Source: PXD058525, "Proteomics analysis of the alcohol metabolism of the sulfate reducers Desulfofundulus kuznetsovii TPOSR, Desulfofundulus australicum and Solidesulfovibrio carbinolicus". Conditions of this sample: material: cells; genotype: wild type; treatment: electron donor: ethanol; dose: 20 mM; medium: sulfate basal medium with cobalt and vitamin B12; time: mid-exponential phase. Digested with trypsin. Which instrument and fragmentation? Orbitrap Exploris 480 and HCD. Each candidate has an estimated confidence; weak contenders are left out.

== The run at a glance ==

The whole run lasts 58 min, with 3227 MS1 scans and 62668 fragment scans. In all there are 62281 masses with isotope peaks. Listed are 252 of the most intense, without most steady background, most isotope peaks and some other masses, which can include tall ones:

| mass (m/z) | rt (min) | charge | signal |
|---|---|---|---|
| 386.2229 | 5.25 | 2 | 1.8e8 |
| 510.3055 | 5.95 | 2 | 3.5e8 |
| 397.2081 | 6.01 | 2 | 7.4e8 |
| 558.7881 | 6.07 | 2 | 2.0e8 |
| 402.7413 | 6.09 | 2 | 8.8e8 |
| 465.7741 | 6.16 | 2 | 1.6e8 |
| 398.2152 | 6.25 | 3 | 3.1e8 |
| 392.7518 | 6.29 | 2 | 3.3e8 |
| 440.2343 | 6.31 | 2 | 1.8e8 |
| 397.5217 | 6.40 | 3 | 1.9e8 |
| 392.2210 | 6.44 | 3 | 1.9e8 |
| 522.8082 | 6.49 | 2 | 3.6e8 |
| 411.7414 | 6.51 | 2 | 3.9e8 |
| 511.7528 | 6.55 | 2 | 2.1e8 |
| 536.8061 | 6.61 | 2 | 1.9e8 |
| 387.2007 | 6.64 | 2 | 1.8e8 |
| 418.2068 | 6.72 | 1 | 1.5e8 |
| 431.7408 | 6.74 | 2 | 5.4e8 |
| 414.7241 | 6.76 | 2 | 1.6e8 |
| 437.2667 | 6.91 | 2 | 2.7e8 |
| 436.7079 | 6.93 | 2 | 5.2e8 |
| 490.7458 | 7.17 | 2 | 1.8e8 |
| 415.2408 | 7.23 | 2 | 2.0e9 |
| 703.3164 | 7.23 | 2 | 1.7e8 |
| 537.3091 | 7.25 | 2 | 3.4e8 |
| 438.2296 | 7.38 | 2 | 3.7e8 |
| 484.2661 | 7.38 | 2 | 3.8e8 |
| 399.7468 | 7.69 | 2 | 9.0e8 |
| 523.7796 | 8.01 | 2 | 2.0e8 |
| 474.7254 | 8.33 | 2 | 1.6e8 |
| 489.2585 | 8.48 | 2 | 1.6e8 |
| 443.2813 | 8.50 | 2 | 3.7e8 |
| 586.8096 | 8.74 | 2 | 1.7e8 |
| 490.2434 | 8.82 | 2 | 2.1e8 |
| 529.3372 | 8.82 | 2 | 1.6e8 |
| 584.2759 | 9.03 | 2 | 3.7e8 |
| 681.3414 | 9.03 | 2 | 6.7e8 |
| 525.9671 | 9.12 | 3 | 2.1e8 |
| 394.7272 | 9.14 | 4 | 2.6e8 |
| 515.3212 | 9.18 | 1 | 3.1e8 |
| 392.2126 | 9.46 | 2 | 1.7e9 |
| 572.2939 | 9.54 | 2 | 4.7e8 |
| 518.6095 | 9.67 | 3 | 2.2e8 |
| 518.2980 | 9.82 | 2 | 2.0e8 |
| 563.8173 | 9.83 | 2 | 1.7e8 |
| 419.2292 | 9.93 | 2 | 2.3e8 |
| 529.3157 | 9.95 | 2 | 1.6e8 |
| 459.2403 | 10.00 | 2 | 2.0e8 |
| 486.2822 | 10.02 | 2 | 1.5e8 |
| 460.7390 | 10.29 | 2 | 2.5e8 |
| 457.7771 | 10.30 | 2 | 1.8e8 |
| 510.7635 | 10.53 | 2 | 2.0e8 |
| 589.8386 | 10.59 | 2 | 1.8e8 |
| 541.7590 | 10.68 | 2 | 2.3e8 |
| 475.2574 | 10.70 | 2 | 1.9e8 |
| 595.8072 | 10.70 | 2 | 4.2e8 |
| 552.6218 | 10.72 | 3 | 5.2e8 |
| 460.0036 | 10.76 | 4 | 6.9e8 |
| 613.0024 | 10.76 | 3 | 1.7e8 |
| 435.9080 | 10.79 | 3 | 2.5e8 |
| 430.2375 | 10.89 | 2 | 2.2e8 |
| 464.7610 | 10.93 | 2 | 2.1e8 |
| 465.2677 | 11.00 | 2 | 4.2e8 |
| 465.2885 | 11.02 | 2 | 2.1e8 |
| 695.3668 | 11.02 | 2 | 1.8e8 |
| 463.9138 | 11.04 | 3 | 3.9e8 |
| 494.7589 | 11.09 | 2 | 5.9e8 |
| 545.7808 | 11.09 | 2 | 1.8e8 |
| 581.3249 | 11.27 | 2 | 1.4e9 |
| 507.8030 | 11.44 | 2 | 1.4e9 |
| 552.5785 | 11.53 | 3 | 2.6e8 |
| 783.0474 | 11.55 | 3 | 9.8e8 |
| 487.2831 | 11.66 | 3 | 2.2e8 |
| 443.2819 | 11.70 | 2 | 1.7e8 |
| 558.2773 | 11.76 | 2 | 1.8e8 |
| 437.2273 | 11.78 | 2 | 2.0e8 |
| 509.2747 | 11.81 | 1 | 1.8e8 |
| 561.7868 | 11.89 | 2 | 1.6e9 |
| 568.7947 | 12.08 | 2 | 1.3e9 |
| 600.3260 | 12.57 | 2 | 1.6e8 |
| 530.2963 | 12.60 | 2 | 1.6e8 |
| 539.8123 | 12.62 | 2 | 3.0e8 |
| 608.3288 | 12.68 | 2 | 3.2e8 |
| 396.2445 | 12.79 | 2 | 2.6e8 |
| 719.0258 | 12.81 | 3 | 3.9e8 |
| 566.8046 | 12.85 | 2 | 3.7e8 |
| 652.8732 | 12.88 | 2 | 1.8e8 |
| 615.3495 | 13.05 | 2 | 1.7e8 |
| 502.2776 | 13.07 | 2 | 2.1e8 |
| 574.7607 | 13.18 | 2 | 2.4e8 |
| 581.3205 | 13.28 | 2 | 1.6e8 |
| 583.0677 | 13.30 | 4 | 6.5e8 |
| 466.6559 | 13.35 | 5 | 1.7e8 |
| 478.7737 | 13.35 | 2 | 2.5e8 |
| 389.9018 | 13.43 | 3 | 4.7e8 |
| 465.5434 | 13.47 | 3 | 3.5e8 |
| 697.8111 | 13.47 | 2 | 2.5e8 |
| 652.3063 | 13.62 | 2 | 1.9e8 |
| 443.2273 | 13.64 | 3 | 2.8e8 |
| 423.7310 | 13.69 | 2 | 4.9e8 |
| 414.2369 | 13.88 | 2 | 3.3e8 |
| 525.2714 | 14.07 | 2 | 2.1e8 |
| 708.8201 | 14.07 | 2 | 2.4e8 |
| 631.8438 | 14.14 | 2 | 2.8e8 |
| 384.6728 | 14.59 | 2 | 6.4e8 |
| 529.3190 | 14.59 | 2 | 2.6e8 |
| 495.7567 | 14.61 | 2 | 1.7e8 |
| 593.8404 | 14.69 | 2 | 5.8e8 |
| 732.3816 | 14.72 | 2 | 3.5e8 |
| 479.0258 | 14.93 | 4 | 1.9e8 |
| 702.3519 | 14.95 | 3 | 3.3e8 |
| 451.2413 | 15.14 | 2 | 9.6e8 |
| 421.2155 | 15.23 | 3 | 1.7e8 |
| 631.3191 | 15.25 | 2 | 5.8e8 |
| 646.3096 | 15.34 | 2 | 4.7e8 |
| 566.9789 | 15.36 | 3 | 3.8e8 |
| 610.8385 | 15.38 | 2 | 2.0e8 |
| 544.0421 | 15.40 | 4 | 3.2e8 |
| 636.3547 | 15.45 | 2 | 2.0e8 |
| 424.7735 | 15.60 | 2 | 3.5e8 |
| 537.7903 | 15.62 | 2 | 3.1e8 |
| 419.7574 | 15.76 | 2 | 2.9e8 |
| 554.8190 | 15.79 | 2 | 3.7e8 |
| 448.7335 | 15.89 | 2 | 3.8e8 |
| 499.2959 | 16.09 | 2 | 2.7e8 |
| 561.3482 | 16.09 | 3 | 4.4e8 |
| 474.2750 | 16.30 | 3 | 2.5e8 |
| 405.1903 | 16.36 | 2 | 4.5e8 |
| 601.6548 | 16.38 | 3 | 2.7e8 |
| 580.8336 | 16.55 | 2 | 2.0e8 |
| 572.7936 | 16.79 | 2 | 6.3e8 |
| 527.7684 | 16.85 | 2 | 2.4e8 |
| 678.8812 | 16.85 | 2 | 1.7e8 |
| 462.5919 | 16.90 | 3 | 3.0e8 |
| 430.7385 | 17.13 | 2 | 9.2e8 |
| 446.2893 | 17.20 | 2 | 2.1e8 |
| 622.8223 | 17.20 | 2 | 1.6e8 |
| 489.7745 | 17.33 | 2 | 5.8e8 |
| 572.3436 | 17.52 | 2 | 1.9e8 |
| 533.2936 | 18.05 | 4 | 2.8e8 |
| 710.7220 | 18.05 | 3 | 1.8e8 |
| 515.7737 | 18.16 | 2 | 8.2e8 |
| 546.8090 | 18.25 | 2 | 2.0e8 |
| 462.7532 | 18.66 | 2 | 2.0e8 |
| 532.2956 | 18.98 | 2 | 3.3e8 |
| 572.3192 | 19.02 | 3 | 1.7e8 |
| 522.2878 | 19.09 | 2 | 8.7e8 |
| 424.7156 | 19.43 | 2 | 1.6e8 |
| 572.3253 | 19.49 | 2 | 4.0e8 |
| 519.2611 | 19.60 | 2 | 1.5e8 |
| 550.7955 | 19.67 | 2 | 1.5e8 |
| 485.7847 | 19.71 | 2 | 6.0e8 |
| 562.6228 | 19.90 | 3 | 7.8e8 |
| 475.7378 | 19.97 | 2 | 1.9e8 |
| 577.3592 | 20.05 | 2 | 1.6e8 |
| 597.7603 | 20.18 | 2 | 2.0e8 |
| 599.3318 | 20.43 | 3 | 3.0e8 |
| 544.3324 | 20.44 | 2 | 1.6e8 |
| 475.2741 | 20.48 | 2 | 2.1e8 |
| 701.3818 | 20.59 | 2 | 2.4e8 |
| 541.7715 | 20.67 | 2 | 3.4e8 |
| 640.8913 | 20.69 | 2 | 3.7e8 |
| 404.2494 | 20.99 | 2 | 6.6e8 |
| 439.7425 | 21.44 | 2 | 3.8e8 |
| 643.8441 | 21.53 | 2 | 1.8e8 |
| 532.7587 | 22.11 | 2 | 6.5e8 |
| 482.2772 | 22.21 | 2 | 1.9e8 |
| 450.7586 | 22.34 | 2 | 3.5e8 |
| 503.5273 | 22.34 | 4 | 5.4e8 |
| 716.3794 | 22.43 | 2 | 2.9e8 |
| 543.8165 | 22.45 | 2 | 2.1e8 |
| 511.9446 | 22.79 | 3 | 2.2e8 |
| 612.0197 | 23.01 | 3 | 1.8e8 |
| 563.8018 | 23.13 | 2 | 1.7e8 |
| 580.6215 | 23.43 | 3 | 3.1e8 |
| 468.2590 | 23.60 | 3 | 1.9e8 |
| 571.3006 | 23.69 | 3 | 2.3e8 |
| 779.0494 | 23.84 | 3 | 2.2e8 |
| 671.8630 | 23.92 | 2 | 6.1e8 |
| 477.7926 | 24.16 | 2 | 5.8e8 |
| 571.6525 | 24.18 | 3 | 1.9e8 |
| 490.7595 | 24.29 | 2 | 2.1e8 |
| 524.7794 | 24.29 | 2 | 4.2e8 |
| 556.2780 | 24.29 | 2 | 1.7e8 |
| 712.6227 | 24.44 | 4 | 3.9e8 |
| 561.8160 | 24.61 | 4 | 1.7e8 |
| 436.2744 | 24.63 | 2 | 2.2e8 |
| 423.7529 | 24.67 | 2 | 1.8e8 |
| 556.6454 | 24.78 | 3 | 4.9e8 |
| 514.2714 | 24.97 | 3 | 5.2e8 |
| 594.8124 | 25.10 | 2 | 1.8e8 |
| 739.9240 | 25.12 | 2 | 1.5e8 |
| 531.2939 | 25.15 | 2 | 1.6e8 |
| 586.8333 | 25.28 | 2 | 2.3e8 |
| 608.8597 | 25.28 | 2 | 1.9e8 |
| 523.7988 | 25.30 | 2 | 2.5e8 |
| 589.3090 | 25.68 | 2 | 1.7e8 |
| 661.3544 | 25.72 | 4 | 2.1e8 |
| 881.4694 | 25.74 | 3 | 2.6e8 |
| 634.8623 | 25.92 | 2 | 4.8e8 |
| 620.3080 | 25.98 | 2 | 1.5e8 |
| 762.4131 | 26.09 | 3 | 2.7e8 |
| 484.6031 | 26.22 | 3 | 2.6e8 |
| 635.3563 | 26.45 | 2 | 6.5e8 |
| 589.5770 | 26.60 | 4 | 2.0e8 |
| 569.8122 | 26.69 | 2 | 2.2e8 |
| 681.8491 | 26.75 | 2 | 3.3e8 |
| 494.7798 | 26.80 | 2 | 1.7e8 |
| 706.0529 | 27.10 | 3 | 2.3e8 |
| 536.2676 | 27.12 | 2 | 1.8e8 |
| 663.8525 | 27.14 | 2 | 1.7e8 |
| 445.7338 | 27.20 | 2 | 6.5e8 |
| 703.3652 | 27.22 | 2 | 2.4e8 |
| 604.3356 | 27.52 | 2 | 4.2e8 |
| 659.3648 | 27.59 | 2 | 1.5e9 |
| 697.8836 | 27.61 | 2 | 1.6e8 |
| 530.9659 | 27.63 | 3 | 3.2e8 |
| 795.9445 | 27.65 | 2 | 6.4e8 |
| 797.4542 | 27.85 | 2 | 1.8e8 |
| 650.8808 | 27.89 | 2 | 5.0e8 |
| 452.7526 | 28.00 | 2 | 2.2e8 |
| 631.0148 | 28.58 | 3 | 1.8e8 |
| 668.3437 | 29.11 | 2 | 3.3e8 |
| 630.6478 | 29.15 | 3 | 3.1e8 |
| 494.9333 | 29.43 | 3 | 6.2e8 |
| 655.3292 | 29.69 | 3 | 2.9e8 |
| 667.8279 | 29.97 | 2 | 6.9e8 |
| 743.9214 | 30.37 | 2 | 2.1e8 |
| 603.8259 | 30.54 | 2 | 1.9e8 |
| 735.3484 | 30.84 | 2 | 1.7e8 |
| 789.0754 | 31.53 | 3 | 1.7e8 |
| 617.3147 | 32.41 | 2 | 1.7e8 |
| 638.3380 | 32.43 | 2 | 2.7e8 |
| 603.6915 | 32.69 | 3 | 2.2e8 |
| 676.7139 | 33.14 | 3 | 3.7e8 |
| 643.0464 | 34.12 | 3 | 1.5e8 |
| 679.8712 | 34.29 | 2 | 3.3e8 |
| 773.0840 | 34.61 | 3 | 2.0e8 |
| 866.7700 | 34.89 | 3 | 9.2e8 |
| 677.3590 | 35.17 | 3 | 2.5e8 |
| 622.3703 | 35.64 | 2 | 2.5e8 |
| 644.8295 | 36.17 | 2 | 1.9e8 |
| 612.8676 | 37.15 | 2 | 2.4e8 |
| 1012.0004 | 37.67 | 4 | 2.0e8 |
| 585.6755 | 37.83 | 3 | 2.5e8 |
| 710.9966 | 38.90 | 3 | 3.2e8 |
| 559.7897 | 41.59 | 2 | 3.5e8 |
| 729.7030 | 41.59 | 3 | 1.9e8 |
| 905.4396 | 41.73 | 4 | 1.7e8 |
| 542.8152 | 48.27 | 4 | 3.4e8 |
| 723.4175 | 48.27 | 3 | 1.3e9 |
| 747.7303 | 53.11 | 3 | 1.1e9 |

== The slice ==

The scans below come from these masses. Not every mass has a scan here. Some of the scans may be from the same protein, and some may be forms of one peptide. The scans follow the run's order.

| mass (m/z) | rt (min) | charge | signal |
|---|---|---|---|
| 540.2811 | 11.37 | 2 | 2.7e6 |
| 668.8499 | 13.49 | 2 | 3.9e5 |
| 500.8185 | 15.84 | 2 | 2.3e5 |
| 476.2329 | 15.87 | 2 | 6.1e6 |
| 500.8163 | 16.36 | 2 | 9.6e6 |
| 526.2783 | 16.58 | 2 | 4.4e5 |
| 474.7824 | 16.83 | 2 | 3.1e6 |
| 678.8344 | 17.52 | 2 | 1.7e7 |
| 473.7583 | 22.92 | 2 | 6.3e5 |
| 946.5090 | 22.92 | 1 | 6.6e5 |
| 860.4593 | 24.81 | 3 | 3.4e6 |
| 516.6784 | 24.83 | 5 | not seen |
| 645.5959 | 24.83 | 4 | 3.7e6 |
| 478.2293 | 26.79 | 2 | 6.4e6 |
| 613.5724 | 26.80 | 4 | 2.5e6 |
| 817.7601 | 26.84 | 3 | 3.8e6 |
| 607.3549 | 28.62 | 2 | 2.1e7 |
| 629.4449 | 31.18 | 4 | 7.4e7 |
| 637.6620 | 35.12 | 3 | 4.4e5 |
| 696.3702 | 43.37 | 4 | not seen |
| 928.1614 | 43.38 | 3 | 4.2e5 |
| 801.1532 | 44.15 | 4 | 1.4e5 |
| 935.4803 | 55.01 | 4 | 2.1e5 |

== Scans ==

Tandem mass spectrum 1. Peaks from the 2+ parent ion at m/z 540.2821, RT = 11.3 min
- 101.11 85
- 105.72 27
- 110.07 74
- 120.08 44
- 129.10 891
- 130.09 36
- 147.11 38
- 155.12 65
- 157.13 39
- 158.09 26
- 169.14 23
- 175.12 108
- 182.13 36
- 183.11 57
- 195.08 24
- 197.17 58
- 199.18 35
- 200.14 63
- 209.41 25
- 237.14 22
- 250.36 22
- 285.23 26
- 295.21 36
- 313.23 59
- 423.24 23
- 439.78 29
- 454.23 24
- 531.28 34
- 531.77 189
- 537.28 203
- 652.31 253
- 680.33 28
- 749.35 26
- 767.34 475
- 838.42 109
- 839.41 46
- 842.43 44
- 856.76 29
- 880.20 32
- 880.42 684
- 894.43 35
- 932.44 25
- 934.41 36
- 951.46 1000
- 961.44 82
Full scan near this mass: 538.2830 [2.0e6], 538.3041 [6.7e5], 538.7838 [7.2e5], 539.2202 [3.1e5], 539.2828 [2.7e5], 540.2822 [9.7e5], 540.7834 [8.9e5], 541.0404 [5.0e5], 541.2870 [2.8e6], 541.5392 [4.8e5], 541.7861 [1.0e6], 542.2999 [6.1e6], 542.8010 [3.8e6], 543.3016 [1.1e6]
Marked peaks:
175.12,y1 +R
423.24,y3 +FT
537.28,y4 +N
652.31,y5 +D
767.34,y6 +D
880.42,y7 +I
951.46,y8 +A
200.14,b2 +KA
313.23,b3 +I
158.09,y1-17
182.13,b2-18
183.11,b2-17
295.21,b3-18
101.11,a1
285.23,a3
531.28,precursor-18^2+
531.77,precursor-17^2+
120.08,imm(F)
Peptide: KAIDDNFTR (0.99)
Protein: Aminotransferase (C3Y92_19775, A0A4P6HQE7, Solidesulfovibrio carbinolicus)

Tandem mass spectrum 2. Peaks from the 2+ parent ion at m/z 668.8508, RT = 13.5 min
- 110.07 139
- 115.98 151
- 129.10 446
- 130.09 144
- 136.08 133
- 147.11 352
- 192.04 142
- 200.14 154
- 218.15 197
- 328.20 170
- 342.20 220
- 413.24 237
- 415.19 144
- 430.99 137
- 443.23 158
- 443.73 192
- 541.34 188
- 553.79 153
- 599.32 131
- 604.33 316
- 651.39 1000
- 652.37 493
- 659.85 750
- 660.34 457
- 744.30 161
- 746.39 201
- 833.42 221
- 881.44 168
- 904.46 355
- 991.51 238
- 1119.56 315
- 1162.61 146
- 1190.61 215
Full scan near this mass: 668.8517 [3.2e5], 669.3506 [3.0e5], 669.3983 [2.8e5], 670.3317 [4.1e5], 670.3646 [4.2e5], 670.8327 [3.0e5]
Marked peaks:
147.11,y1 +K
218.15,y2 +A
604.33,y11^2+
415.19,b3 +ERE
599.32,b5 +LA
746.39,b6 +F
833.42,b7 +S
904.46,b8 +A
991.51,b9 +S
1119.56,b10 +Q
129.10,y1-18
130.09,y1-17
200.14,y2-18
328.20,y3-18
1190.61,y11-17
443.73,b8-18^2+
659.85,precursor-18^2+
660.34,precursor-17^2+
Peptide: ERELAFSASQAK (0.99)
Protein: histidine kinase (C3Y92_06260, A0A4P6HI88, Solidesulfovibrio carbinolicus)

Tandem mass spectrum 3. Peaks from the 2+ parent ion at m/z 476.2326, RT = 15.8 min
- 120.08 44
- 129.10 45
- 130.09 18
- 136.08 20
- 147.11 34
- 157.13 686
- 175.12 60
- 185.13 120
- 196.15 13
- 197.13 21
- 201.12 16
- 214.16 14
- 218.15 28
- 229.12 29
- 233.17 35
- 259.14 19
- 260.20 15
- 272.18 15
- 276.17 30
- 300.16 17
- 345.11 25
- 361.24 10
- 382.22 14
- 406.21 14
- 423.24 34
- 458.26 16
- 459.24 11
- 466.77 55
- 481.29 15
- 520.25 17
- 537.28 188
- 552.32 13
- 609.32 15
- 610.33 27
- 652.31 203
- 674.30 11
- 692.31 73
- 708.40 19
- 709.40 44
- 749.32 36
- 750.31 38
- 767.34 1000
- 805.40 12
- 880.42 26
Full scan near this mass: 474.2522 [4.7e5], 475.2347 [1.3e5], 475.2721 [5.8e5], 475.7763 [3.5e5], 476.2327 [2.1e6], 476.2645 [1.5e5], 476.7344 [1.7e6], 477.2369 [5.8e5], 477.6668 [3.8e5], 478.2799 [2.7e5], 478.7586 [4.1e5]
Compared with scan 1, this peptide measures about 128.10 Da lighter. The peaks in common include scan 1's y1, y3, y4, y5, y6 and y7. Moved by the same mass: that scan's b3 to 185.13 (b2 here).
Marked peaks:
175.12,y1 +R
276.17,y2 +T
423.24,y3 +F
537.28,y4 +N
652.31,y5 +D
767.34,y6 +D
880.42,y7 +I
185.13,b2 +AI
300.16,b3 +D
259.14,y2-17
406.21,y3-17
520.25,y4-17
749.32,y6-18
750.31,y6-17
157.13,a2
201.12,internal-ID-28
229.12,internal-ID
345.11,internal-DDN
120.08,imm(F)
Peptide: AIDDNFTR (0.99)
Protein: Aminotransferase (C3Y92_19775, A0A4P6HQE7, Solidesulfovibrio carbinolicus)

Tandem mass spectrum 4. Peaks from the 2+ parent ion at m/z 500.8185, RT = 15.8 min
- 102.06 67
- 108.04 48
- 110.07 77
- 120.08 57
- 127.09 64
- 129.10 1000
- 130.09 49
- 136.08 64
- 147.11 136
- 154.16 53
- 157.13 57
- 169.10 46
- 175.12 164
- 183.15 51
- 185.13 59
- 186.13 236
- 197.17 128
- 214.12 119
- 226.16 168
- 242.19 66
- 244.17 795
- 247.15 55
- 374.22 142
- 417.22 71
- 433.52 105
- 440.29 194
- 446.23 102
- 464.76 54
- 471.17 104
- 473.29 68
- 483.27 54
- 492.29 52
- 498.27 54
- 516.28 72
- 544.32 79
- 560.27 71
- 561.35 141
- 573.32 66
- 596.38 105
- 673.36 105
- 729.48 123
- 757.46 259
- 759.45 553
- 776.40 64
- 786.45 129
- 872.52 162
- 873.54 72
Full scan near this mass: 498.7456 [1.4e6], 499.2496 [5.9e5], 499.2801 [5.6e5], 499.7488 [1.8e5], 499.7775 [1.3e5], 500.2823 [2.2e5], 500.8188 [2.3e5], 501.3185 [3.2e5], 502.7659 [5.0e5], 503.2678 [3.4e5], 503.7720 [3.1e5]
Marked peaks:
147.11,y1 +K
244.17,y2 +P
440.29,y4 +PV
596.38,y6 +GV
759.45,y7 +Y
872.52,y8 +I
242.19,b2 +KI
561.35,b5 +YGV
757.46,b7 +PV
129.10,y1-18
130.09,y1-17
226.16,y2-18
544.32,b5-17
729.48,a7
136.08,imm(Y)
Peptide: KIYGVPVPK (0.99)
Protein: Aminotransferase (C3Y92_19775, A0A4P6HQE7, Solidesulfovibrio carbinolicus)

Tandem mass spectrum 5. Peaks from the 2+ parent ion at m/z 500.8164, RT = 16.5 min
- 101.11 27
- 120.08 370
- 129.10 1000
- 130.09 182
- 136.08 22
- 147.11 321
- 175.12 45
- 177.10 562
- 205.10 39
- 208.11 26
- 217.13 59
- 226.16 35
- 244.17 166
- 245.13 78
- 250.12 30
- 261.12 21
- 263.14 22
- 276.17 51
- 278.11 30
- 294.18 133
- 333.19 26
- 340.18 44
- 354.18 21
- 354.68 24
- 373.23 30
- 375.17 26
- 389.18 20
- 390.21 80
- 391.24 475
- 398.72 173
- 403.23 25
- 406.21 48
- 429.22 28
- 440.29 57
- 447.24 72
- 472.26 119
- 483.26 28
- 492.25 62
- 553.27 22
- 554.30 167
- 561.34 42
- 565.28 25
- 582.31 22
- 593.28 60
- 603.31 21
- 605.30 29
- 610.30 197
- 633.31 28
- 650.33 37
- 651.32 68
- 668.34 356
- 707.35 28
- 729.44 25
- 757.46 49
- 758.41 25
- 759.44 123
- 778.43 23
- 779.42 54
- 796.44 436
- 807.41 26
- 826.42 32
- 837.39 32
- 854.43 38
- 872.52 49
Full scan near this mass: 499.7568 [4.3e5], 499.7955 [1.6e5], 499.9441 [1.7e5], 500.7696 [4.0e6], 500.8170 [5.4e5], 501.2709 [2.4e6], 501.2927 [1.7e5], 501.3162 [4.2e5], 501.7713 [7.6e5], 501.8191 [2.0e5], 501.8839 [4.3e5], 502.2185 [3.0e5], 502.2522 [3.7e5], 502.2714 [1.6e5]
The same precursor as scan 4. Shared peaks include scan 4's b5, b7, y1, y2, y4, y7 and y8.
Marked peaks:
147.11,y1 +K
244.17,y2 +P
440.29,y4 +PV
759.44,y7 +YGV
872.52,y8 +I
561.34,b5
757.46,b7 +PV
129.10,y1-18
130.09,y1-17
226.16,y2-18
101.11,a1
136.08,imm(Y)
Peptide: KIYGVPVPK (0.99)
Protein: Aminotransferase (C3Y92_19775, A0A4P6HQE7, Solidesulfovibrio carbinolicus)
Probable second peptide in the scan: GFKNYPFK, charge 2, m/z 500.77; its peaks: b2 205.10, y2 294.18, b3 333.19, y3 391.24, b4 447.24, b5 610.30, y5 668.34, b6 707.35, y6 796.44, b7 854.43

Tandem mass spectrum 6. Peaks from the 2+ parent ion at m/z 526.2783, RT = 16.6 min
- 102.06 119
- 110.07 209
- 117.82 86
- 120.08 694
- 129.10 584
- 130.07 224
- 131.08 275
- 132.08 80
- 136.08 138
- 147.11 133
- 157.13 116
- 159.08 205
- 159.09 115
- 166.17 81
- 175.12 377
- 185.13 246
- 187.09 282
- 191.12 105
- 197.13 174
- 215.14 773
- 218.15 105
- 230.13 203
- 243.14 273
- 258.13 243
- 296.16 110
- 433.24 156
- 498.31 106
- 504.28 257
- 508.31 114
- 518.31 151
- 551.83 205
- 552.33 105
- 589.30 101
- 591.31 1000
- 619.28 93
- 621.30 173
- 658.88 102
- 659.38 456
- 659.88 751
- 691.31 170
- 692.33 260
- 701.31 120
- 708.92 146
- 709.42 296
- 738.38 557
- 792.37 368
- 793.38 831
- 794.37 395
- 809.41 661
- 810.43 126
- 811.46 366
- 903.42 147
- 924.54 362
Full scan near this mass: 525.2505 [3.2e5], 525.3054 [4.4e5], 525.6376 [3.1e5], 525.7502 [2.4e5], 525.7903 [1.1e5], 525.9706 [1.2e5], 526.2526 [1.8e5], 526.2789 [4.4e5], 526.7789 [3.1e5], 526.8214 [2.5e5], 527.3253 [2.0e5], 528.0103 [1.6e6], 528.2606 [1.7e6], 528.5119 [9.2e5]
Marked peaks:
147.11,y1 +K
218.15,y2 +A
433.24,y4 +SQ
504.28,y5 +A
591.31,y6 +S
296.16,y6^2+
809.41,y8 +AF
243.14,b2 +EL
129.10,y1-18
102.06,a1
215.14,a2
120.08,imm(F)
Peptide: ELAFSASQAK (0.99)
Protein: histidine kinase (C3Y92_06260, A0A4P6HI88, Solidesulfovibrio carbinolicus)

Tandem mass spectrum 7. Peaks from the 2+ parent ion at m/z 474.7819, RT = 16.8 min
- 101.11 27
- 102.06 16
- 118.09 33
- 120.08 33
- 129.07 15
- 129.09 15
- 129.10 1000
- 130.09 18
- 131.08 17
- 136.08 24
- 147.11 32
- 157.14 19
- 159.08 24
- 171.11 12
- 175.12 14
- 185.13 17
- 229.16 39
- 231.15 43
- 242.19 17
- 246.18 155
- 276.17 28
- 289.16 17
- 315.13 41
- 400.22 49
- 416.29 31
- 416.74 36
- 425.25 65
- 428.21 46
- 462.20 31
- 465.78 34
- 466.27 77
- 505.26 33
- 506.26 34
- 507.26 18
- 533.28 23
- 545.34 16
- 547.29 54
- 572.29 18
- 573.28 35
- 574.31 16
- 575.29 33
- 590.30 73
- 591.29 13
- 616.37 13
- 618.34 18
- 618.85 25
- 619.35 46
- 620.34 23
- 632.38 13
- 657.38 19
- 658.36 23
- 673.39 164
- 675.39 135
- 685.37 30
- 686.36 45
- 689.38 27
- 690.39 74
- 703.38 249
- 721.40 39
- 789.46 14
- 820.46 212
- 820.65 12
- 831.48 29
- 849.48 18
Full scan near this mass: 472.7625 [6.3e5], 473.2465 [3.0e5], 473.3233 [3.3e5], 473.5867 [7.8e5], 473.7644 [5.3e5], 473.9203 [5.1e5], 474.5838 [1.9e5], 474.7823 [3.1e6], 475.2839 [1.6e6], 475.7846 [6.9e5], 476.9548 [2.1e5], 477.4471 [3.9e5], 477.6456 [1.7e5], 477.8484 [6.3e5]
Marked peaks:
147.11,y1 +K
246.18,y2 +V
416.29,y4 +LG
673.39,y7 +ADA
820.46,y8 +F
276.17,b2 +KF
533.28,b5 +ADA
703.38,b7 +LG
129.10,y1-18
130.09,y1-17
229.16,y2-17
685.37,b7-18
686.36,b7-17
101.11,a1
675.39,a7
465.78,precursor-18^2+
466.27,precursor-17^2+
120.08,imm(F)
Peptide: KFADALGVK (0.75); else KFADAGLVK (0.25)
Protein: Transcriptional regulator, contains XRE-family HTH domain (SAMN02745218_03013, A0A1M5EAC4, Desulfofundulus australicus), if the peptide is right

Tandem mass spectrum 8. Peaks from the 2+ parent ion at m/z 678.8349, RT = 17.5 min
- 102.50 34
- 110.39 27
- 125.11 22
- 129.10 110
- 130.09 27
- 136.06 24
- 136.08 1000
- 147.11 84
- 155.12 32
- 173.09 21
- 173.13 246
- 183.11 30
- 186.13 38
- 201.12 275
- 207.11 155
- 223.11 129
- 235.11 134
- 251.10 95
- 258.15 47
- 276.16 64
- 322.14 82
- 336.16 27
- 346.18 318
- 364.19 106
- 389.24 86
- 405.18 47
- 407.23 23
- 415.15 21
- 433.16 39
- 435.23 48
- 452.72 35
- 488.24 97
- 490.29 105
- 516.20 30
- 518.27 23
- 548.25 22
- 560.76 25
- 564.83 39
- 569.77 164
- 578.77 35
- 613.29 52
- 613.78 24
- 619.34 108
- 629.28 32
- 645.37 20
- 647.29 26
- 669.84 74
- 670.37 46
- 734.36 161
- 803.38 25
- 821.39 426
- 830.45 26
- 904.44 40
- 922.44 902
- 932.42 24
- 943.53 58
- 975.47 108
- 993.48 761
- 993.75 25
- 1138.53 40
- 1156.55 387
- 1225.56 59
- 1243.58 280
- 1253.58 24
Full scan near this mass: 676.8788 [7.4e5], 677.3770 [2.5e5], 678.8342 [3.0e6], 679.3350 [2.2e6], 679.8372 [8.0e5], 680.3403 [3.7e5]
Marked peaks:
147.11,y1 +K
276.16,y2 +E
389.24,y3 +L
490.29,y4 +T
619.34,y5 +E
734.36,y6 +D
821.39,y7 +S
922.44,y8 +T
993.48,y9 +A
1156.55,y10 +Y
578.77,y10^2+
1243.58,y11 +S
201.12,b2 +LS
364.19,b3 +Y
435.23,b4 +A
129.10,y1-18
130.09,y1-17
258.15,y2-18
803.38,y7-18
904.44,y8-18
452.72,y8-18^2+
975.47,y9-18
488.24,y9-18^2+
1138.53,y10-18
569.77,y10-18^2+
1225.56,y11-18
613.29,y11-18^2+
613.78,y11-17^2+
183.11,b2-18
346.18,b3-18
518.27,b5-18
173.13,a2
407.23,a4
173.09,internal-AT
207.11,internal-YA-28
223.11,internal-SY-28
235.11,internal-YA
251.10,internal-SY
322.14,internal-SYA
336.16,internal-YAT
433.16,internal-TSDE
136.08,imm(Y)
Peptide: LSYATSDETLEK (0.99)
Protein: Aminotransferase (C3Y92_19775, A0A4P6HQE7, Solidesulfovibrio carbinolicus)

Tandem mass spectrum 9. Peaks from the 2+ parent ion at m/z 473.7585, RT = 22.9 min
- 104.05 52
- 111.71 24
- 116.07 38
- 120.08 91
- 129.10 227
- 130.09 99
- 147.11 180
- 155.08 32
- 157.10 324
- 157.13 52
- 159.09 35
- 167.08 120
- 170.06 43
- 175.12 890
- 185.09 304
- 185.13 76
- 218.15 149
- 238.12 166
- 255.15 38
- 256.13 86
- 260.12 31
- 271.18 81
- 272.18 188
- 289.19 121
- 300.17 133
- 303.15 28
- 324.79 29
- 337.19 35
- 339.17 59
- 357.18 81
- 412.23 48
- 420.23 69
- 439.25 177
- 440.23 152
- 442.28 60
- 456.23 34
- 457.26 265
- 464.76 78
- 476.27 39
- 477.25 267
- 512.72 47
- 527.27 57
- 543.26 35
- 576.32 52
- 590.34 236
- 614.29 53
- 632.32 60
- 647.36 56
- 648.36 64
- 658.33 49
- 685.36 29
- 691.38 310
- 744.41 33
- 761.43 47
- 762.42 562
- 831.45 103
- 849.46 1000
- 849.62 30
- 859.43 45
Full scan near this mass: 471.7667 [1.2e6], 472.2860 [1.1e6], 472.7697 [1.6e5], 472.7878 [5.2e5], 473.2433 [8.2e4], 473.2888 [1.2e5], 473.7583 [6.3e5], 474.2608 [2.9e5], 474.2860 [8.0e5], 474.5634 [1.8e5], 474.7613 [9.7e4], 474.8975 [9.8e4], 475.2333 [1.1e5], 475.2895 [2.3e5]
Marked peaks:
147.11,y1 +K
218.15,y2 +A
289.19,y3 +A
420.23,y4 +M
477.25,y5 +G
590.34,y6 +L
691.38,y7 +T
762.42,y8 +A
849.46,y9 +S
185.09,b2 +PS
256.13,b3 +A
357.18,b4 +T
658.33,b7 +LGM
129.10,y1-18
130.09,y1-17
271.18,y3-18
337.19,y7-18^2+
744.41,y8-18
831.45,y9-18
167.08,b2-18
238.12,b3-18
339.17,b4-18
157.10,a2
464.76,precursor-18^2+
104.05,imm(M)
Peptide: PSATLGMAAK (0.99)
Protein: Aminotransferase (C3Y92_19775, A0A4P6HQE7, Solidesulfovibrio carbinolicus)

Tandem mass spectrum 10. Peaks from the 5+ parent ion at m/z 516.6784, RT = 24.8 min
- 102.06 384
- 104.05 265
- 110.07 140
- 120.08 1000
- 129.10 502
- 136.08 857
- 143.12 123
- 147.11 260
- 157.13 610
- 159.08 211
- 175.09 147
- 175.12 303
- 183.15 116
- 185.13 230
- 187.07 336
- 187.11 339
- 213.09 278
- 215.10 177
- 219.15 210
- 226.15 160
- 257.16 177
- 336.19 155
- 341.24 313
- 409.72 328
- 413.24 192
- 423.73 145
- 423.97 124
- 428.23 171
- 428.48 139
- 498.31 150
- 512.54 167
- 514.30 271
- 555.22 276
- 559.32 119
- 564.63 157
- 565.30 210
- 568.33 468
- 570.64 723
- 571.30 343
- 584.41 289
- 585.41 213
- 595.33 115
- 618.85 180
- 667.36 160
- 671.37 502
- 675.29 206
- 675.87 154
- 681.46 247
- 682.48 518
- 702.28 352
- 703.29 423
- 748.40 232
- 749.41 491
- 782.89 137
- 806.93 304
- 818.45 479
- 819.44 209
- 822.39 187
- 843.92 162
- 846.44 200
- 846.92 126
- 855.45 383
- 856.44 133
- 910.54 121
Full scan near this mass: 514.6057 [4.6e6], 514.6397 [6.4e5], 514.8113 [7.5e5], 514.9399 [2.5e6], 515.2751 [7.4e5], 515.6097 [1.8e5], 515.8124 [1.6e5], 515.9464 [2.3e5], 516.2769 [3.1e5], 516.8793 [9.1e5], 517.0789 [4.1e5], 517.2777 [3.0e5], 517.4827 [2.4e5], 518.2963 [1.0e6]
Marked peaks:
147.11,y1 +K
910.54,y8
568.33,y10^2+ +PQ
618.85,y11^2+ +T
675.87,y12^2+ +N
749.41,y13^2+ +F
806.93,y14^2+ +D
855.45,y15^2+ +P
570.64,y15^3+
185.13,b2 +AI
413.24,b4 +LD
129.10,y1-18
514.30,y5-18
559.32,y10-18^2+
667.36,y12-17^2+
846.44,y15-18^2+
846.92,y15-17^2+
595.33,b6-18
157.13,a2
102.06,imm(E)
110.07,imm(H)
120.08,imm(F)
Peptide: AILDLSAGEPDFNTPQHIKDAAKK (0.90)
Protein: Aminotransferase (C3Y92_19775, A0A4P6HQE7, Solidesulfovibrio carbinolicus)

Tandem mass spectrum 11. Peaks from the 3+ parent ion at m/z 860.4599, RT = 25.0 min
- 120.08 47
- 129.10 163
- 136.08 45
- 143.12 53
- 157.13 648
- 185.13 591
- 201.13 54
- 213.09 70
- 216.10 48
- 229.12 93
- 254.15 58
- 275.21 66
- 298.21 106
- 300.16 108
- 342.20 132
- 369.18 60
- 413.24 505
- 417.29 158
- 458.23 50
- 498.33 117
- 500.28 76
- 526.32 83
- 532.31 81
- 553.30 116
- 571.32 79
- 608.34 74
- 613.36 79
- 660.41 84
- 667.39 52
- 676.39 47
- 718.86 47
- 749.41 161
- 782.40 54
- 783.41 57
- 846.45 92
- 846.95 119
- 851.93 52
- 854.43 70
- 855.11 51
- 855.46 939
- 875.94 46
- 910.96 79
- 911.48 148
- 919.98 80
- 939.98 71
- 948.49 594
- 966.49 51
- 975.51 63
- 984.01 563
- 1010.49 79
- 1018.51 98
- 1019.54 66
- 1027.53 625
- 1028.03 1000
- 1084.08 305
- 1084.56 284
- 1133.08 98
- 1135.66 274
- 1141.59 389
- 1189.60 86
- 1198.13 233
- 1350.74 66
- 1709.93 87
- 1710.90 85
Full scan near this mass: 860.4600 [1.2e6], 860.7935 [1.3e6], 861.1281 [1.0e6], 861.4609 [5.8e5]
The same neutral mass as scan 10, in a different charge state and at about the same time. The peaks in common include scan 10's b2, b4, y13^2+ and y15^2+.
Marked peaks:
275.21,y2 +KK
417.29,y4 +AA
532.31,y5 +D
660.41,y6 +K
1135.66,y10
1350.74,y12 +NT
749.41,y13^2+ +F
1709.93,y15 +PD
855.46,y15^2+
919.98,y16^2+ +E
948.49,y17^2+ +G
984.01,y18^2+ +A
1027.53,y19^2+ +S
1084.08,y20^2+ +L
1141.59,y21^2+ +D
1198.13,y22^2+ +L
185.13,b2 +AI
298.21,b3 +L
413.24,b4 +D
526.32,b5 +L
613.36,b6 +S
129.10,y1-18
846.45,y15-18^2+
846.95,y15-17^2+
910.96,y16-18^2+
911.48,y16-17^2+
939.98,y17-17^2+
975.51,y18-17^2+
1018.51,y19-18^2+
1133.08,y21-17^2+
1189.60,y22-17^2+
157.13,a2
498.33,a5
201.13,internal-LS
213.09,internal-PD
216.10,internal-NT
229.12,internal-LD
342.20,internal-ILD
120.08,imm(F)
1028.03,y19^2+ 13C
Peptide: AILDLSAGEPDFNTPQHIKDAAKK (0.99)
Protein: Aminotransferase (C3Y92_19775, A0A4P6HQE7, Solidesulfovibrio carbinolicus)

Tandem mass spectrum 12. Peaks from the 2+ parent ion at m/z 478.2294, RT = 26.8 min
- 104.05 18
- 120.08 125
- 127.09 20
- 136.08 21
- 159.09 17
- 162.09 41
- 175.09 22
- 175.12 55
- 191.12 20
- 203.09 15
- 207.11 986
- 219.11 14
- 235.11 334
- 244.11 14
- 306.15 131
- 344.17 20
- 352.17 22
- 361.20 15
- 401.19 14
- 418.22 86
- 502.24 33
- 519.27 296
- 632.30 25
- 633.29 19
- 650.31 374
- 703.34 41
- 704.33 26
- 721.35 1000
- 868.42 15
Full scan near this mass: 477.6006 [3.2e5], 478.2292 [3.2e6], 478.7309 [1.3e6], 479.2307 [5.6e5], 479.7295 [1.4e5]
Marked peaks:
175.12,y1 +R
361.20,y2 +W
418.22,y3 +G
519.27,y4 +T
650.31,y5 +M
721.35,y6 +A
868.42,y7 +F
235.11,b2 +SF
306.15,b3 +A
344.17,y2-17
401.19,y3-17
502.24,y4-17
632.30,y5-18
633.29,y5-17
703.34,y6-18
704.33,y6-17
352.17,y6-18^2+
207.11,a2
175.09,internal-AM-28
191.12,internal-FA-28
203.09,internal-AM
219.11,internal-FA
244.11,internal-GW
104.05,imm(M)
120.08,imm(F)
159.09,imm(W)
Peptide: SFAMTGWR (0.98)
Protein: Aminotransferase (C3Y92_19775, A0A4P6HQE7, Solidesulfovibrio carbinolicus)

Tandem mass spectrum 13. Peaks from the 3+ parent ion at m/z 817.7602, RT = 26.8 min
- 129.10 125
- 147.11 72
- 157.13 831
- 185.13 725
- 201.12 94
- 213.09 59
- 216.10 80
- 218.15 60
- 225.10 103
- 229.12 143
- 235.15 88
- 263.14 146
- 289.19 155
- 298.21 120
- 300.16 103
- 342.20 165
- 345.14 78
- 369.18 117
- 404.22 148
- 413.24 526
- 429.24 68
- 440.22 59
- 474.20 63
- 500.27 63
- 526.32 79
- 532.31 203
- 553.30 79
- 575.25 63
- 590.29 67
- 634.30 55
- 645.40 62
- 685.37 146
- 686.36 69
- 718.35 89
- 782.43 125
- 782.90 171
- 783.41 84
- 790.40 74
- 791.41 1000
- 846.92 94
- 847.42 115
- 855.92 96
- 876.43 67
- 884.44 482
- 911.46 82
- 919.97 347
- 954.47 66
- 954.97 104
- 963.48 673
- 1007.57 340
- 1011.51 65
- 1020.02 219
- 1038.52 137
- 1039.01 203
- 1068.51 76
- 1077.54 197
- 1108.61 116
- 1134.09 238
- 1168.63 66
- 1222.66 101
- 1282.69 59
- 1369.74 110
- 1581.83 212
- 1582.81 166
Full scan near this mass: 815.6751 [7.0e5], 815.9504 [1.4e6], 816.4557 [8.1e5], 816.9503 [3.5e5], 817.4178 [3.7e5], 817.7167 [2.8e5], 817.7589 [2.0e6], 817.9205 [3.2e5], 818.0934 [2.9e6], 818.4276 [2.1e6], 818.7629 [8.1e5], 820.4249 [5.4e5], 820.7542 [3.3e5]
Against scan 10, the neutral mass is about 128.10 Da lighter. The peaks in common include scan 10's b2, b4 and y1. Moved by the same mass, divided by the ion's charge: that scan's y13^2+ to 685.37 (y12^2+ here), y15^2+ to 791.41 (y14^2+ here).
Marked peaks:
147.11,y1 +K
218.15,y2 +A
289.19,y3 +A
404.22,y4 +D
532.31,y5 +K
645.40,y6 +I
1007.57,y9 +PQH
1108.61,y10 +T
1222.66,y11 +N
1369.74,y12 +F
685.37,y12^2+
1581.83,y14 +PD
791.41,y14^2+
855.92,y15^2+ +E
884.44,y16^2+ +G
919.97,y17^2+ +A
963.48,y18^2+ +S
1020.02,y19^2+ +L
1077.54,y20^2+ +D
1134.09,y21^2+ +L
185.13,b2 +AI
298.21,b3 +L
413.24,b4 +D
526.32,b5 +L
129.10,y1-18
201.12,y2-17
782.90,y14-17^2+
846.92,y15-18^2+
847.42,y15-17^2+
954.47,y18-18^2+
954.97,y18-17^2+
1011.51,y19-17^2+
157.13,a2
213.09,internal-PD
216.10,internal-NT
229.12,internal-LD
342.20,internal-ILD
345.14,internal-SAGE
429.24,internal-LDLS
474.20,internal-PDFN
575.25,internal-PDFNT
Peptide: AILDLSAGEPDFNTPQHIKDAAK (0.99)
Protein: Aminotransferase (C3Y92_19775, A0A4P6HQE7, Solidesulfovibrio carbinolicus)

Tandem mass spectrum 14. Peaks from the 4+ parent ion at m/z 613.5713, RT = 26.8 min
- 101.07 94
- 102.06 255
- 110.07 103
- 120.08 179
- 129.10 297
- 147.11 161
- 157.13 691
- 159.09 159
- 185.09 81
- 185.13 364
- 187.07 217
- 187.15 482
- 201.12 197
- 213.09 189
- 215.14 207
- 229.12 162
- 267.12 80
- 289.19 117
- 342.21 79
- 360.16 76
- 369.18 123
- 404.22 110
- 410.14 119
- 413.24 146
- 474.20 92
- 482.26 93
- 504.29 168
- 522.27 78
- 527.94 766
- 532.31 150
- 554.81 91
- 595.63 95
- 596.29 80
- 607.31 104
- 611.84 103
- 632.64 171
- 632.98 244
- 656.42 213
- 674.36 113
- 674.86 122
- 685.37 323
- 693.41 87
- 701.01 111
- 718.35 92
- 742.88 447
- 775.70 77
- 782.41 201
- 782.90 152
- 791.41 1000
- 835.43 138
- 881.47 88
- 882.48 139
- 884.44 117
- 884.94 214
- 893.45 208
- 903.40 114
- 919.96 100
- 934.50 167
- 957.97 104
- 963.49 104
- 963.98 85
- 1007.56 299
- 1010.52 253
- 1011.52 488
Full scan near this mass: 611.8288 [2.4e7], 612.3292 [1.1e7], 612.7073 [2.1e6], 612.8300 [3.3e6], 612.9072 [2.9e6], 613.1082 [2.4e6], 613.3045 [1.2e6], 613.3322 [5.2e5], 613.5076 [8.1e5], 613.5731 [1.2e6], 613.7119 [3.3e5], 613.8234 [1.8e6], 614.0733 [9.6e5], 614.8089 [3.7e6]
The same neutral mass as scan 13, at another charge and at about the same time. Recurring here: scan 13's y3, y4, y5, y9, y12^2+, y14^2+, y16^2+ and y17^2+.
Marked peaks:
147.11,y1 +K
289.19,y3 +AA
404.22,y4 +D
532.31,y5 +K
1007.56,y9
504.29,y9^2+
554.81,y10^2+ +T
611.84,y11^2+ +N
685.37,y12^2+ +F
742.88,y13^2+ +D
791.41,y14^2+ +P
527.94,y14^3+
884.44,y16^2+ +GE
919.96,y17^2+ +A
185.13,b2 +AI
413.24,b4 +LD
129.10,y1-18
201.12,y2-17
782.41,y14-18^2+
782.90,y14-17^2+
1011.52,y19-17^2+
157.13,a2
185.09,internal-PD-28
187.07,internal-GE
213.09,internal-PD
229.12,internal-LD
342.21,internal-ILD
360.16,internal-PDF
474.20,internal-PDFN
101.07,imm(Q)
102.06,imm(E)
110.07,imm(H)
120.08,imm(F)
884.94,y16^2+ 13C
Peptide: AILDLSAGEPDFNTPQHIKDAAK (0.99)
Protein: Aminotransferase (C3Y92_19775, A0A4P6HQE7, Solidesulfovibrio carbinolicus)

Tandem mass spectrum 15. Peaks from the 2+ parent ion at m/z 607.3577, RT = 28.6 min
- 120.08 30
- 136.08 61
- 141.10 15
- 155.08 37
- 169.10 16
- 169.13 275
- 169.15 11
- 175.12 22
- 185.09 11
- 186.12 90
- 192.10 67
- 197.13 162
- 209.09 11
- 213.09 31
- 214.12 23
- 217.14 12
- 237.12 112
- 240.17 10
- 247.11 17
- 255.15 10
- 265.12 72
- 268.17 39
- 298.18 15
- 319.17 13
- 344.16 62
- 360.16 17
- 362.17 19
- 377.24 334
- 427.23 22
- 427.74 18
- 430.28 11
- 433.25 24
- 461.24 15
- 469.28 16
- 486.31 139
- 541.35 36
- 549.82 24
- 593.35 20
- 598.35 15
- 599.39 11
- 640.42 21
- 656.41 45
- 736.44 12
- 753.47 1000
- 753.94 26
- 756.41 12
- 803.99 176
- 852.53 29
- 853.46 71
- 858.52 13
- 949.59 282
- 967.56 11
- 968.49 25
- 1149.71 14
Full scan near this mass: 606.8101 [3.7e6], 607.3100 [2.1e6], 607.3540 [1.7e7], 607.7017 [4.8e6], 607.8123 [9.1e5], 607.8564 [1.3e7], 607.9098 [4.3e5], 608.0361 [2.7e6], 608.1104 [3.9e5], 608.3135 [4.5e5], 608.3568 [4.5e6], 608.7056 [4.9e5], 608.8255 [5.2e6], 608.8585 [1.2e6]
Marked peaks:
175.12,y1 +R
486.31,y4 +PTL
599.39,y5 +I
656.41,y6 +G
753.47,y7 +P
377.24,y7^2+
852.53,y8 +V
949.59,y9 +P
265.12,b2 +YT
362.17,b3 +P
461.24,b4 +V
469.28,y4-17
736.44,y7-17
247.11,b2-18
344.16,b3-18
237.12,a2
433.25,a4
598.35,precursor-18^2+
155.08,internal-PG
169.13,internal-PV-28
197.13,internal-PV
268.17,internal-PGI
298.18,internal-TPV
136.08,imm(Y)
Peptide: YTPVPGIPTLR (0.99)
Protein: Aminotransferase (C3Y92_19775, A0A4P6HQE7, Solidesulfovibrio carbinolicus)
Probable second peptide in the scan: FPDPYYIAAR, charge 2, m/z 606.81; its peaks: b3 360.16, y5 593.35, y6 756.41, y7 853.46, y8 968.49

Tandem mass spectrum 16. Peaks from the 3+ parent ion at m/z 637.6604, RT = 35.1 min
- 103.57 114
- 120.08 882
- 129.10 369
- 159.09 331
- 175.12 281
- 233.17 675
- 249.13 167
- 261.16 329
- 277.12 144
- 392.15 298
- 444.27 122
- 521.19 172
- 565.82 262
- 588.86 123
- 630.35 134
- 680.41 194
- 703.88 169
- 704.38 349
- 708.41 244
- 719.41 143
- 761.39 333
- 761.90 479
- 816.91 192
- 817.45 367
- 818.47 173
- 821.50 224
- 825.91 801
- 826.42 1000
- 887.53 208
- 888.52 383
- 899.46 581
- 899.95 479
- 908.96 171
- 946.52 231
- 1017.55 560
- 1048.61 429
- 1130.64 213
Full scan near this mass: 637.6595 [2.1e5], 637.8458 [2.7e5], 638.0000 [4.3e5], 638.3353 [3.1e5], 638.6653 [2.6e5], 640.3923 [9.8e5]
Marked peaks:
175.12,y1 +R
680.41,y5
946.52,y7 +EH
1017.55,y8 +A
1130.64,y9 +L
565.82,y9^2+
630.35,y10^2+ +E
703.88,y11^2+ +F
761.39,y12^2+ +D
825.91,y13^2+ +E
899.46,y14^2+ +F
261.16,b2 +IF
816.91,y13-18^2+
233.17,a2
249.13,internal-FE-28
277.12,internal-FE
392.15,internal-FED
521.19,internal-EDFE
120.08,imm(F)
761.90,y12^2+ 13C
826.42,y13^2+ 13C
Peptide: IFEDFELAEHYLTKR (0.90)
Protein: histidine kinase (C3Y92_06260, A0A4P6HI88, Solidesulfovibrio carbinolicus)

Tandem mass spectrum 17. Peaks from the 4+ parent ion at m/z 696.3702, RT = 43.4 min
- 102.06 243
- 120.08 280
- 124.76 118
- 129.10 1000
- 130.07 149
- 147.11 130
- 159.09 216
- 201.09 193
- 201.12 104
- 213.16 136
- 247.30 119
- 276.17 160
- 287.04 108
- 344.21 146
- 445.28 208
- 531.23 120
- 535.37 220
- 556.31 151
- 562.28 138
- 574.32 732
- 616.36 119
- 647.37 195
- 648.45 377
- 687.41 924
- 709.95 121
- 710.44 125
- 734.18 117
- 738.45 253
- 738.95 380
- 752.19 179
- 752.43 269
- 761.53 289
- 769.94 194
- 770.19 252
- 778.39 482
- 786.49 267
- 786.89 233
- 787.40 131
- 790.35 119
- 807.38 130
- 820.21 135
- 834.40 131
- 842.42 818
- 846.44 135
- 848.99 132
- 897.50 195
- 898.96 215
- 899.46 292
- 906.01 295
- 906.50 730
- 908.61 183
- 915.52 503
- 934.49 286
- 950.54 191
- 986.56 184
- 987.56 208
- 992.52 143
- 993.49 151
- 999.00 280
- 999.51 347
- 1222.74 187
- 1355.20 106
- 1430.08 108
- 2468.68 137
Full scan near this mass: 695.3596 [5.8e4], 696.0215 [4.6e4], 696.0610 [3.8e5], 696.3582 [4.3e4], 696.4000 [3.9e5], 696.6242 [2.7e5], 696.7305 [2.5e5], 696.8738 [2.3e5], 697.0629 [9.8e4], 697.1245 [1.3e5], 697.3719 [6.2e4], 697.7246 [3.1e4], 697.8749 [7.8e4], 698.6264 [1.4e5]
Marked peaks:
147.11,y1 +K
445.28,y4 +ANL
574.32,y5 +E
687.41,y6 +L
344.21,y6^2+
786.49,y7 +V
915.52,y8 +E
986.56,y9 +A
531.23,b5
807.38,b7 +YL
778.39,b14^2+
842.42,b15^2+ +Q
898.96,b16^2+ +L
934.49,b17^2+ +A
999.00,b18^2+ +E
129.10,y1-18
556.31,y5-18
897.50,y8-18
790.35,b7-17
102.06,imm(E)
899.46,b16^2+ 13C
987.56,y9 13C
Peptide: LGMNDYLAKPHSIDQLAEVLEANLK (0.90)
Protein: histidine kinase (C3Y92_06260, A0A4P6HI88, Solidesulfovibrio carbinolicus)

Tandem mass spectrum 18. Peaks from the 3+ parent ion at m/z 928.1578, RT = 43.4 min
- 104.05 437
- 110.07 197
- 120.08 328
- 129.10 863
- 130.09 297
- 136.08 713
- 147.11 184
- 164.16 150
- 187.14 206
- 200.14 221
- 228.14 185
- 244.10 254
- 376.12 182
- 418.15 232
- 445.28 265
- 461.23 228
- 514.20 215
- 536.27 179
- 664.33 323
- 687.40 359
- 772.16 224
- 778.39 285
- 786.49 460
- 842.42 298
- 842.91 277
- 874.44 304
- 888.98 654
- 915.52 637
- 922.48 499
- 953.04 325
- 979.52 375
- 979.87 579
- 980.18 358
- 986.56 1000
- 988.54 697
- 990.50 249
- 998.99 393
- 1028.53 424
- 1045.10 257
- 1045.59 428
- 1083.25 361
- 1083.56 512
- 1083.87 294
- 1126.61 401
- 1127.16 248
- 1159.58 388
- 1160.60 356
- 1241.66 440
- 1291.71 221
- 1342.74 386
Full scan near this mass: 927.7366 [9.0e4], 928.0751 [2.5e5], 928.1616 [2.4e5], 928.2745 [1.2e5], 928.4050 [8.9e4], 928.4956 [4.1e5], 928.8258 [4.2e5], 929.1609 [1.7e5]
Same neutral mass as scan 17, in a different charge state and at about the same time. Shared peaks include that scan's b15^2+, b18^2+, y1, y4, y6, y7, y8 and y9.
Marked peaks:
147.11,y1 +K
445.28,y4 +ANL
687.40,y6 +LE
786.49,y7 +V
915.52,y8 +E
986.56,y9 +A
1342.74,y12 +DQL
888.98,y16^2+
953.04,y17^2+ +K
988.54,y18^2+ +A
1045.10,y19^2+ +L
1126.61,y20^2+ +Y
664.33,b12^2+
778.39,b14^2+ +ID
842.42,b15^2+ +Q
998.99,b18^2+ +LAE
129.10,y1-18
130.09,y1-17
514.20,b5-17
990.50,b18-17^2+
1160.60,b21-18^2+
922.48,precursor-17^3+
200.14,internal-AK
228.14,internal-NL
244.10,internal-DQ
104.05,imm(M)
110.07,imm(H)
136.08,imm(Y)
Peptide: LGMNDYLAKPHSIDQLAEVLEANLK (0.99)
Protein: histidine kinase (C3Y92_06260, A0A4P6HI88, Solidesulfovibrio carbinolicus)

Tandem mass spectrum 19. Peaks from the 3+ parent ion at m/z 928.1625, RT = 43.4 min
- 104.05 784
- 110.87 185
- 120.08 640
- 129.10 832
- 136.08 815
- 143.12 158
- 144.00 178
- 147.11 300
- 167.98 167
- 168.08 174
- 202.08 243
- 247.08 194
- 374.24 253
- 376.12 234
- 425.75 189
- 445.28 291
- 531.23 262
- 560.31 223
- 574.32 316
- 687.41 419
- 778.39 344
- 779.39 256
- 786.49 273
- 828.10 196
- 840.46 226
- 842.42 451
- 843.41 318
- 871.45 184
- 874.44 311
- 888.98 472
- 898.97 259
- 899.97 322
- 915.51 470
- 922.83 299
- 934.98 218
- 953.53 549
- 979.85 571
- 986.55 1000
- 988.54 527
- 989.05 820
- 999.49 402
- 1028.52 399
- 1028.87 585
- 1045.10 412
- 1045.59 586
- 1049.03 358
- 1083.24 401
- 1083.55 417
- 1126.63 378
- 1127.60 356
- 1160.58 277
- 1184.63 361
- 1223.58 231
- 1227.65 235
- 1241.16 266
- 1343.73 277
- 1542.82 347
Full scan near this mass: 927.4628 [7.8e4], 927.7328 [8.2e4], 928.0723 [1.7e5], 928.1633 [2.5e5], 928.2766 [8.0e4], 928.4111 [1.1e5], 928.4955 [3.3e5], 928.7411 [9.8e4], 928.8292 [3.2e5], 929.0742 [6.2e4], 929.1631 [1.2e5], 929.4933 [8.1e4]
The same neutral mass as scan 17, at another charge and at about the same time. Shared peaks include scan 17's b16^2+, y1, y4, y5, y6, y7, y8 and y9.
Marked peaks:
147.11,y1 +K
374.24,y3 +NL
445.28,y4 +A
574.32,y5 +E
687.41,y6 +L
786.49,y7 +V
915.51,y8 +E
986.55,y9 +A
1542.82,y14
840.46,y15^2+ +H
888.98,y16^2+ +P
988.54,y18^2+ +AK
1045.10,y19^2+ +L
1126.63,y20^2+ +Y
1241.16,y22^2+ +ND
531.23,b5
778.39,b14^2+
842.42,b15^2+ +Q
898.97,b16^2+ +L
129.10,y1-18
1223.58,b11-17
1160.58,b21-18^2+
143.12,a2
104.05,imm(M)
136.08,imm(Y)
Peptide: LGMNDYLAKPHSIDQLAEVLEANLK (0.99)
Protein: histidine kinase (C3Y92_06260, A0A4P6HI88, Solidesulfovibrio carbinolicus)

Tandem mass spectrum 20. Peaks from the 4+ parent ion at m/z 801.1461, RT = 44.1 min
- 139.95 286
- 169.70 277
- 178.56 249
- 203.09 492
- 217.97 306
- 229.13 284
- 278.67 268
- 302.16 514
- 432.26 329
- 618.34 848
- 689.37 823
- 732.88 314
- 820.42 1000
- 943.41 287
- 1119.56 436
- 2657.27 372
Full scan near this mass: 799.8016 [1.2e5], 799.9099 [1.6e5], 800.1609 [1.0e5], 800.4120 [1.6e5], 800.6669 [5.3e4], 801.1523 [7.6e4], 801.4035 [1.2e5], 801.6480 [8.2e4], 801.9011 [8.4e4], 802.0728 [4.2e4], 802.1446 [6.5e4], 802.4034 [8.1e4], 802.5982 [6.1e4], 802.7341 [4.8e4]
Marked peaks:
432.26,y4
618.34,y5 +W
689.37,y6 +A
820.42,y7 +M
1119.56,y10 +DAI
203.09,b2 +AM
302.16,b3 +V
Peptide: AMVLNSPSNPTGAHYTAEQLDAIMAWAVSR (0.60)
Protein: Aminotransferase (C3Y92_19775, A0A4P6HQE7, Solidesulfovibrio carbinolicus), if the peptide is right

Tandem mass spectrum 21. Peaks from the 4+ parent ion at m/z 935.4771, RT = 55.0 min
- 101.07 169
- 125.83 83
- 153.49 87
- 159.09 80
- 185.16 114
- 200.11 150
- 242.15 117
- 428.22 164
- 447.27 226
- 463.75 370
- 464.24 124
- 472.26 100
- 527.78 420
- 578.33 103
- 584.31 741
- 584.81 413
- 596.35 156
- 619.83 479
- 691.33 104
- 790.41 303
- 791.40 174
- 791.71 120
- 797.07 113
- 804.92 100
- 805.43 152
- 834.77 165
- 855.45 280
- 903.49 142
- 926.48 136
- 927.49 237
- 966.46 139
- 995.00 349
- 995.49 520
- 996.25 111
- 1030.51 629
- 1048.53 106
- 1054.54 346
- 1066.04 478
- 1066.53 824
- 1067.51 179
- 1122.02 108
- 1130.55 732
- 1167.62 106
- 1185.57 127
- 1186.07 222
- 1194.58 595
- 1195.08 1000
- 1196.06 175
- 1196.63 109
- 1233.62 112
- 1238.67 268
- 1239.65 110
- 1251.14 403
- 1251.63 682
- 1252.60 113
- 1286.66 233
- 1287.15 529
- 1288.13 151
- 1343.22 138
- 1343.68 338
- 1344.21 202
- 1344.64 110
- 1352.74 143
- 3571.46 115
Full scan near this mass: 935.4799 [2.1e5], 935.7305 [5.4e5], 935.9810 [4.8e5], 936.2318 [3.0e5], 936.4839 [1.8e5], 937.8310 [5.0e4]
Marked peaks:
447.27,y4
691.33,y6 +ED
790.41,y7 +V
903.49,y8 +I
995.00,y17^2+
1030.51,y18^2+ +A
1066.04,y19^2+ +A
1130.55,y20^2+ +E
1194.58,y21^2+ +Q
1251.14,y22^2+ +L
1286.66,y23^2+ +A
1048.53,y29^3+
596.35,b6
855.45,b9 +MGA
926.48,b10 +A
1054.54,b11 +Q
1167.62,b12 +L
1238.67,b13 +A
1122.02,y20-17^2+
1185.57,y21-18^2+
1186.07,y21-17^2+
578.33,b6-18
200.11,internal-GAA
101.07,imm(Q)
159.09,imm(W)
1066.53,y19^2+ 13C
1195.08,y21^2+ 13C
1287.15,y23^2+ 13C
Peptide: TPLNGIMGAAQLALQEAAGGEERELWEIVEDSGKR (0.90)
Protein: histidine kinase (C3Y92_06260, A0A4P6HI88, Solidesulfovibrio carbinolicus)

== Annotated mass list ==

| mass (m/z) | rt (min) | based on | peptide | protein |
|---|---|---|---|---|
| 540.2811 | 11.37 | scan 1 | KAIDDNFTR | Aminotransferase (A0A4P6HQE7) |
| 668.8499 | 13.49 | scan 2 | ERELAFSASQAK | histidine kinase (A0A4P6HI88) |
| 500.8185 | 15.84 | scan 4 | KIYGVPVPK | Aminotransferase (A0A4P6HQE7) |
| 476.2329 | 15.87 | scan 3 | AIDDNFTR | Aminotransferase (A0A4P6HQE7) |
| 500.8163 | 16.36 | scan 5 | KIYGVPVPK | Aminotransferase (A0A4P6HQE7) |
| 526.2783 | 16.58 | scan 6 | ELAFSASQAK | histidine kinase (A0A4P6HI88) |
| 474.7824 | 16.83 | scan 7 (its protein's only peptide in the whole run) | KFADALGVK (uncertain) | Transcriptional regulator, contains XRE-family HTH domain (A0A1M5EAC4), if the peptide is right (rests on one peptide) |
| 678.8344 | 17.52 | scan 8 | LSYATSDETLEK | Aminotransferase (A0A4P6HQE7) |
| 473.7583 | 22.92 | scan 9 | PSATLGMAAK | Aminotransferase (A0A4P6HQE7) |
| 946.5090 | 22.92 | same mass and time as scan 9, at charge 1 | PSATLGMAAK | Aminotransferase (A0A4P6HQE7) |
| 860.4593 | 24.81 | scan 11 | AILDLSAGEPDFNTPQHIKDAAKK | Aminotransferase (A0A4P6HQE7) |
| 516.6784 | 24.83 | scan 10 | AILDLSAGEPDFNTPQHIKDAAKK | Aminotransferase (A0A4P6HQE7) |
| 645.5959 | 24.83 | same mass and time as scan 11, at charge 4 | AILDLSAGEPDFNTPQHIKDAAKK | Aminotransferase (A0A4P6HQE7) |
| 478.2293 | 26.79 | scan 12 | SFAMTGWR | Aminotransferase (A0A4P6HQE7) |
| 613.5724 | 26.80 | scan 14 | AILDLSAGEPDFNTPQHIKDAAK | Aminotransferase (A0A4P6HQE7) |
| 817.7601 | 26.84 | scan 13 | AILDLSAGEPDFNTPQHIKDAAK | Aminotransferase (A0A4P6HQE7) |
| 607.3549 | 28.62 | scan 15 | YTPVPGIPTLR | Aminotransferase (A0A4P6HQE7) |
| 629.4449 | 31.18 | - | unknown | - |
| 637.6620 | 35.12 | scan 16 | IFEDFELAEHYLTKR | histidine kinase (A0A4P6HI88) |
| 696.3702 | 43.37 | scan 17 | LGMNDYLAKPHSIDQLAEVLEANLK | histidine kinase (A0A4P6HI88) |
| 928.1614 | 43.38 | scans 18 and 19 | LGMNDYLAKPHSIDQLAEVLEANLK | histidine kinase (A0A4P6HI88) |
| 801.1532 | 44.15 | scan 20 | AMVLNSPSNPTGAHYTAEQLDAIMAWAVSR (uncertain) | Aminotransferase (A0A4P6HQE7), if the peptide is right |
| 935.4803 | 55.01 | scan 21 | TPLNGIMGAAQLALQEAAGGEERELWEIVEDSGKR | histidine kinase (A0A4P6HI88) |

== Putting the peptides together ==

- Scans 1, 3, 4, 5, 8, 9, 10, 11, 12, 13, 14 and 15: 9 peptides of Aminotransferase (C3Y92_19775, A0A4P6HQE7, Solidesulfovibrio carbinolicus). These scans cover residues 12-21, 31-73, 82-90, 238-245 and 368-379 of its 392 residues. Scan 20 may belong here too.
- Scans 2, 6, 16, 17, 18, 19 and 21: 5 peptides of histidine kinase (C3Y92_06260, A0A4P6HI88, Solidesulfovibrio carbinolicus). These scans cover residues 256-267, 280-314, 443-457 and 620-644 of its 656 residues.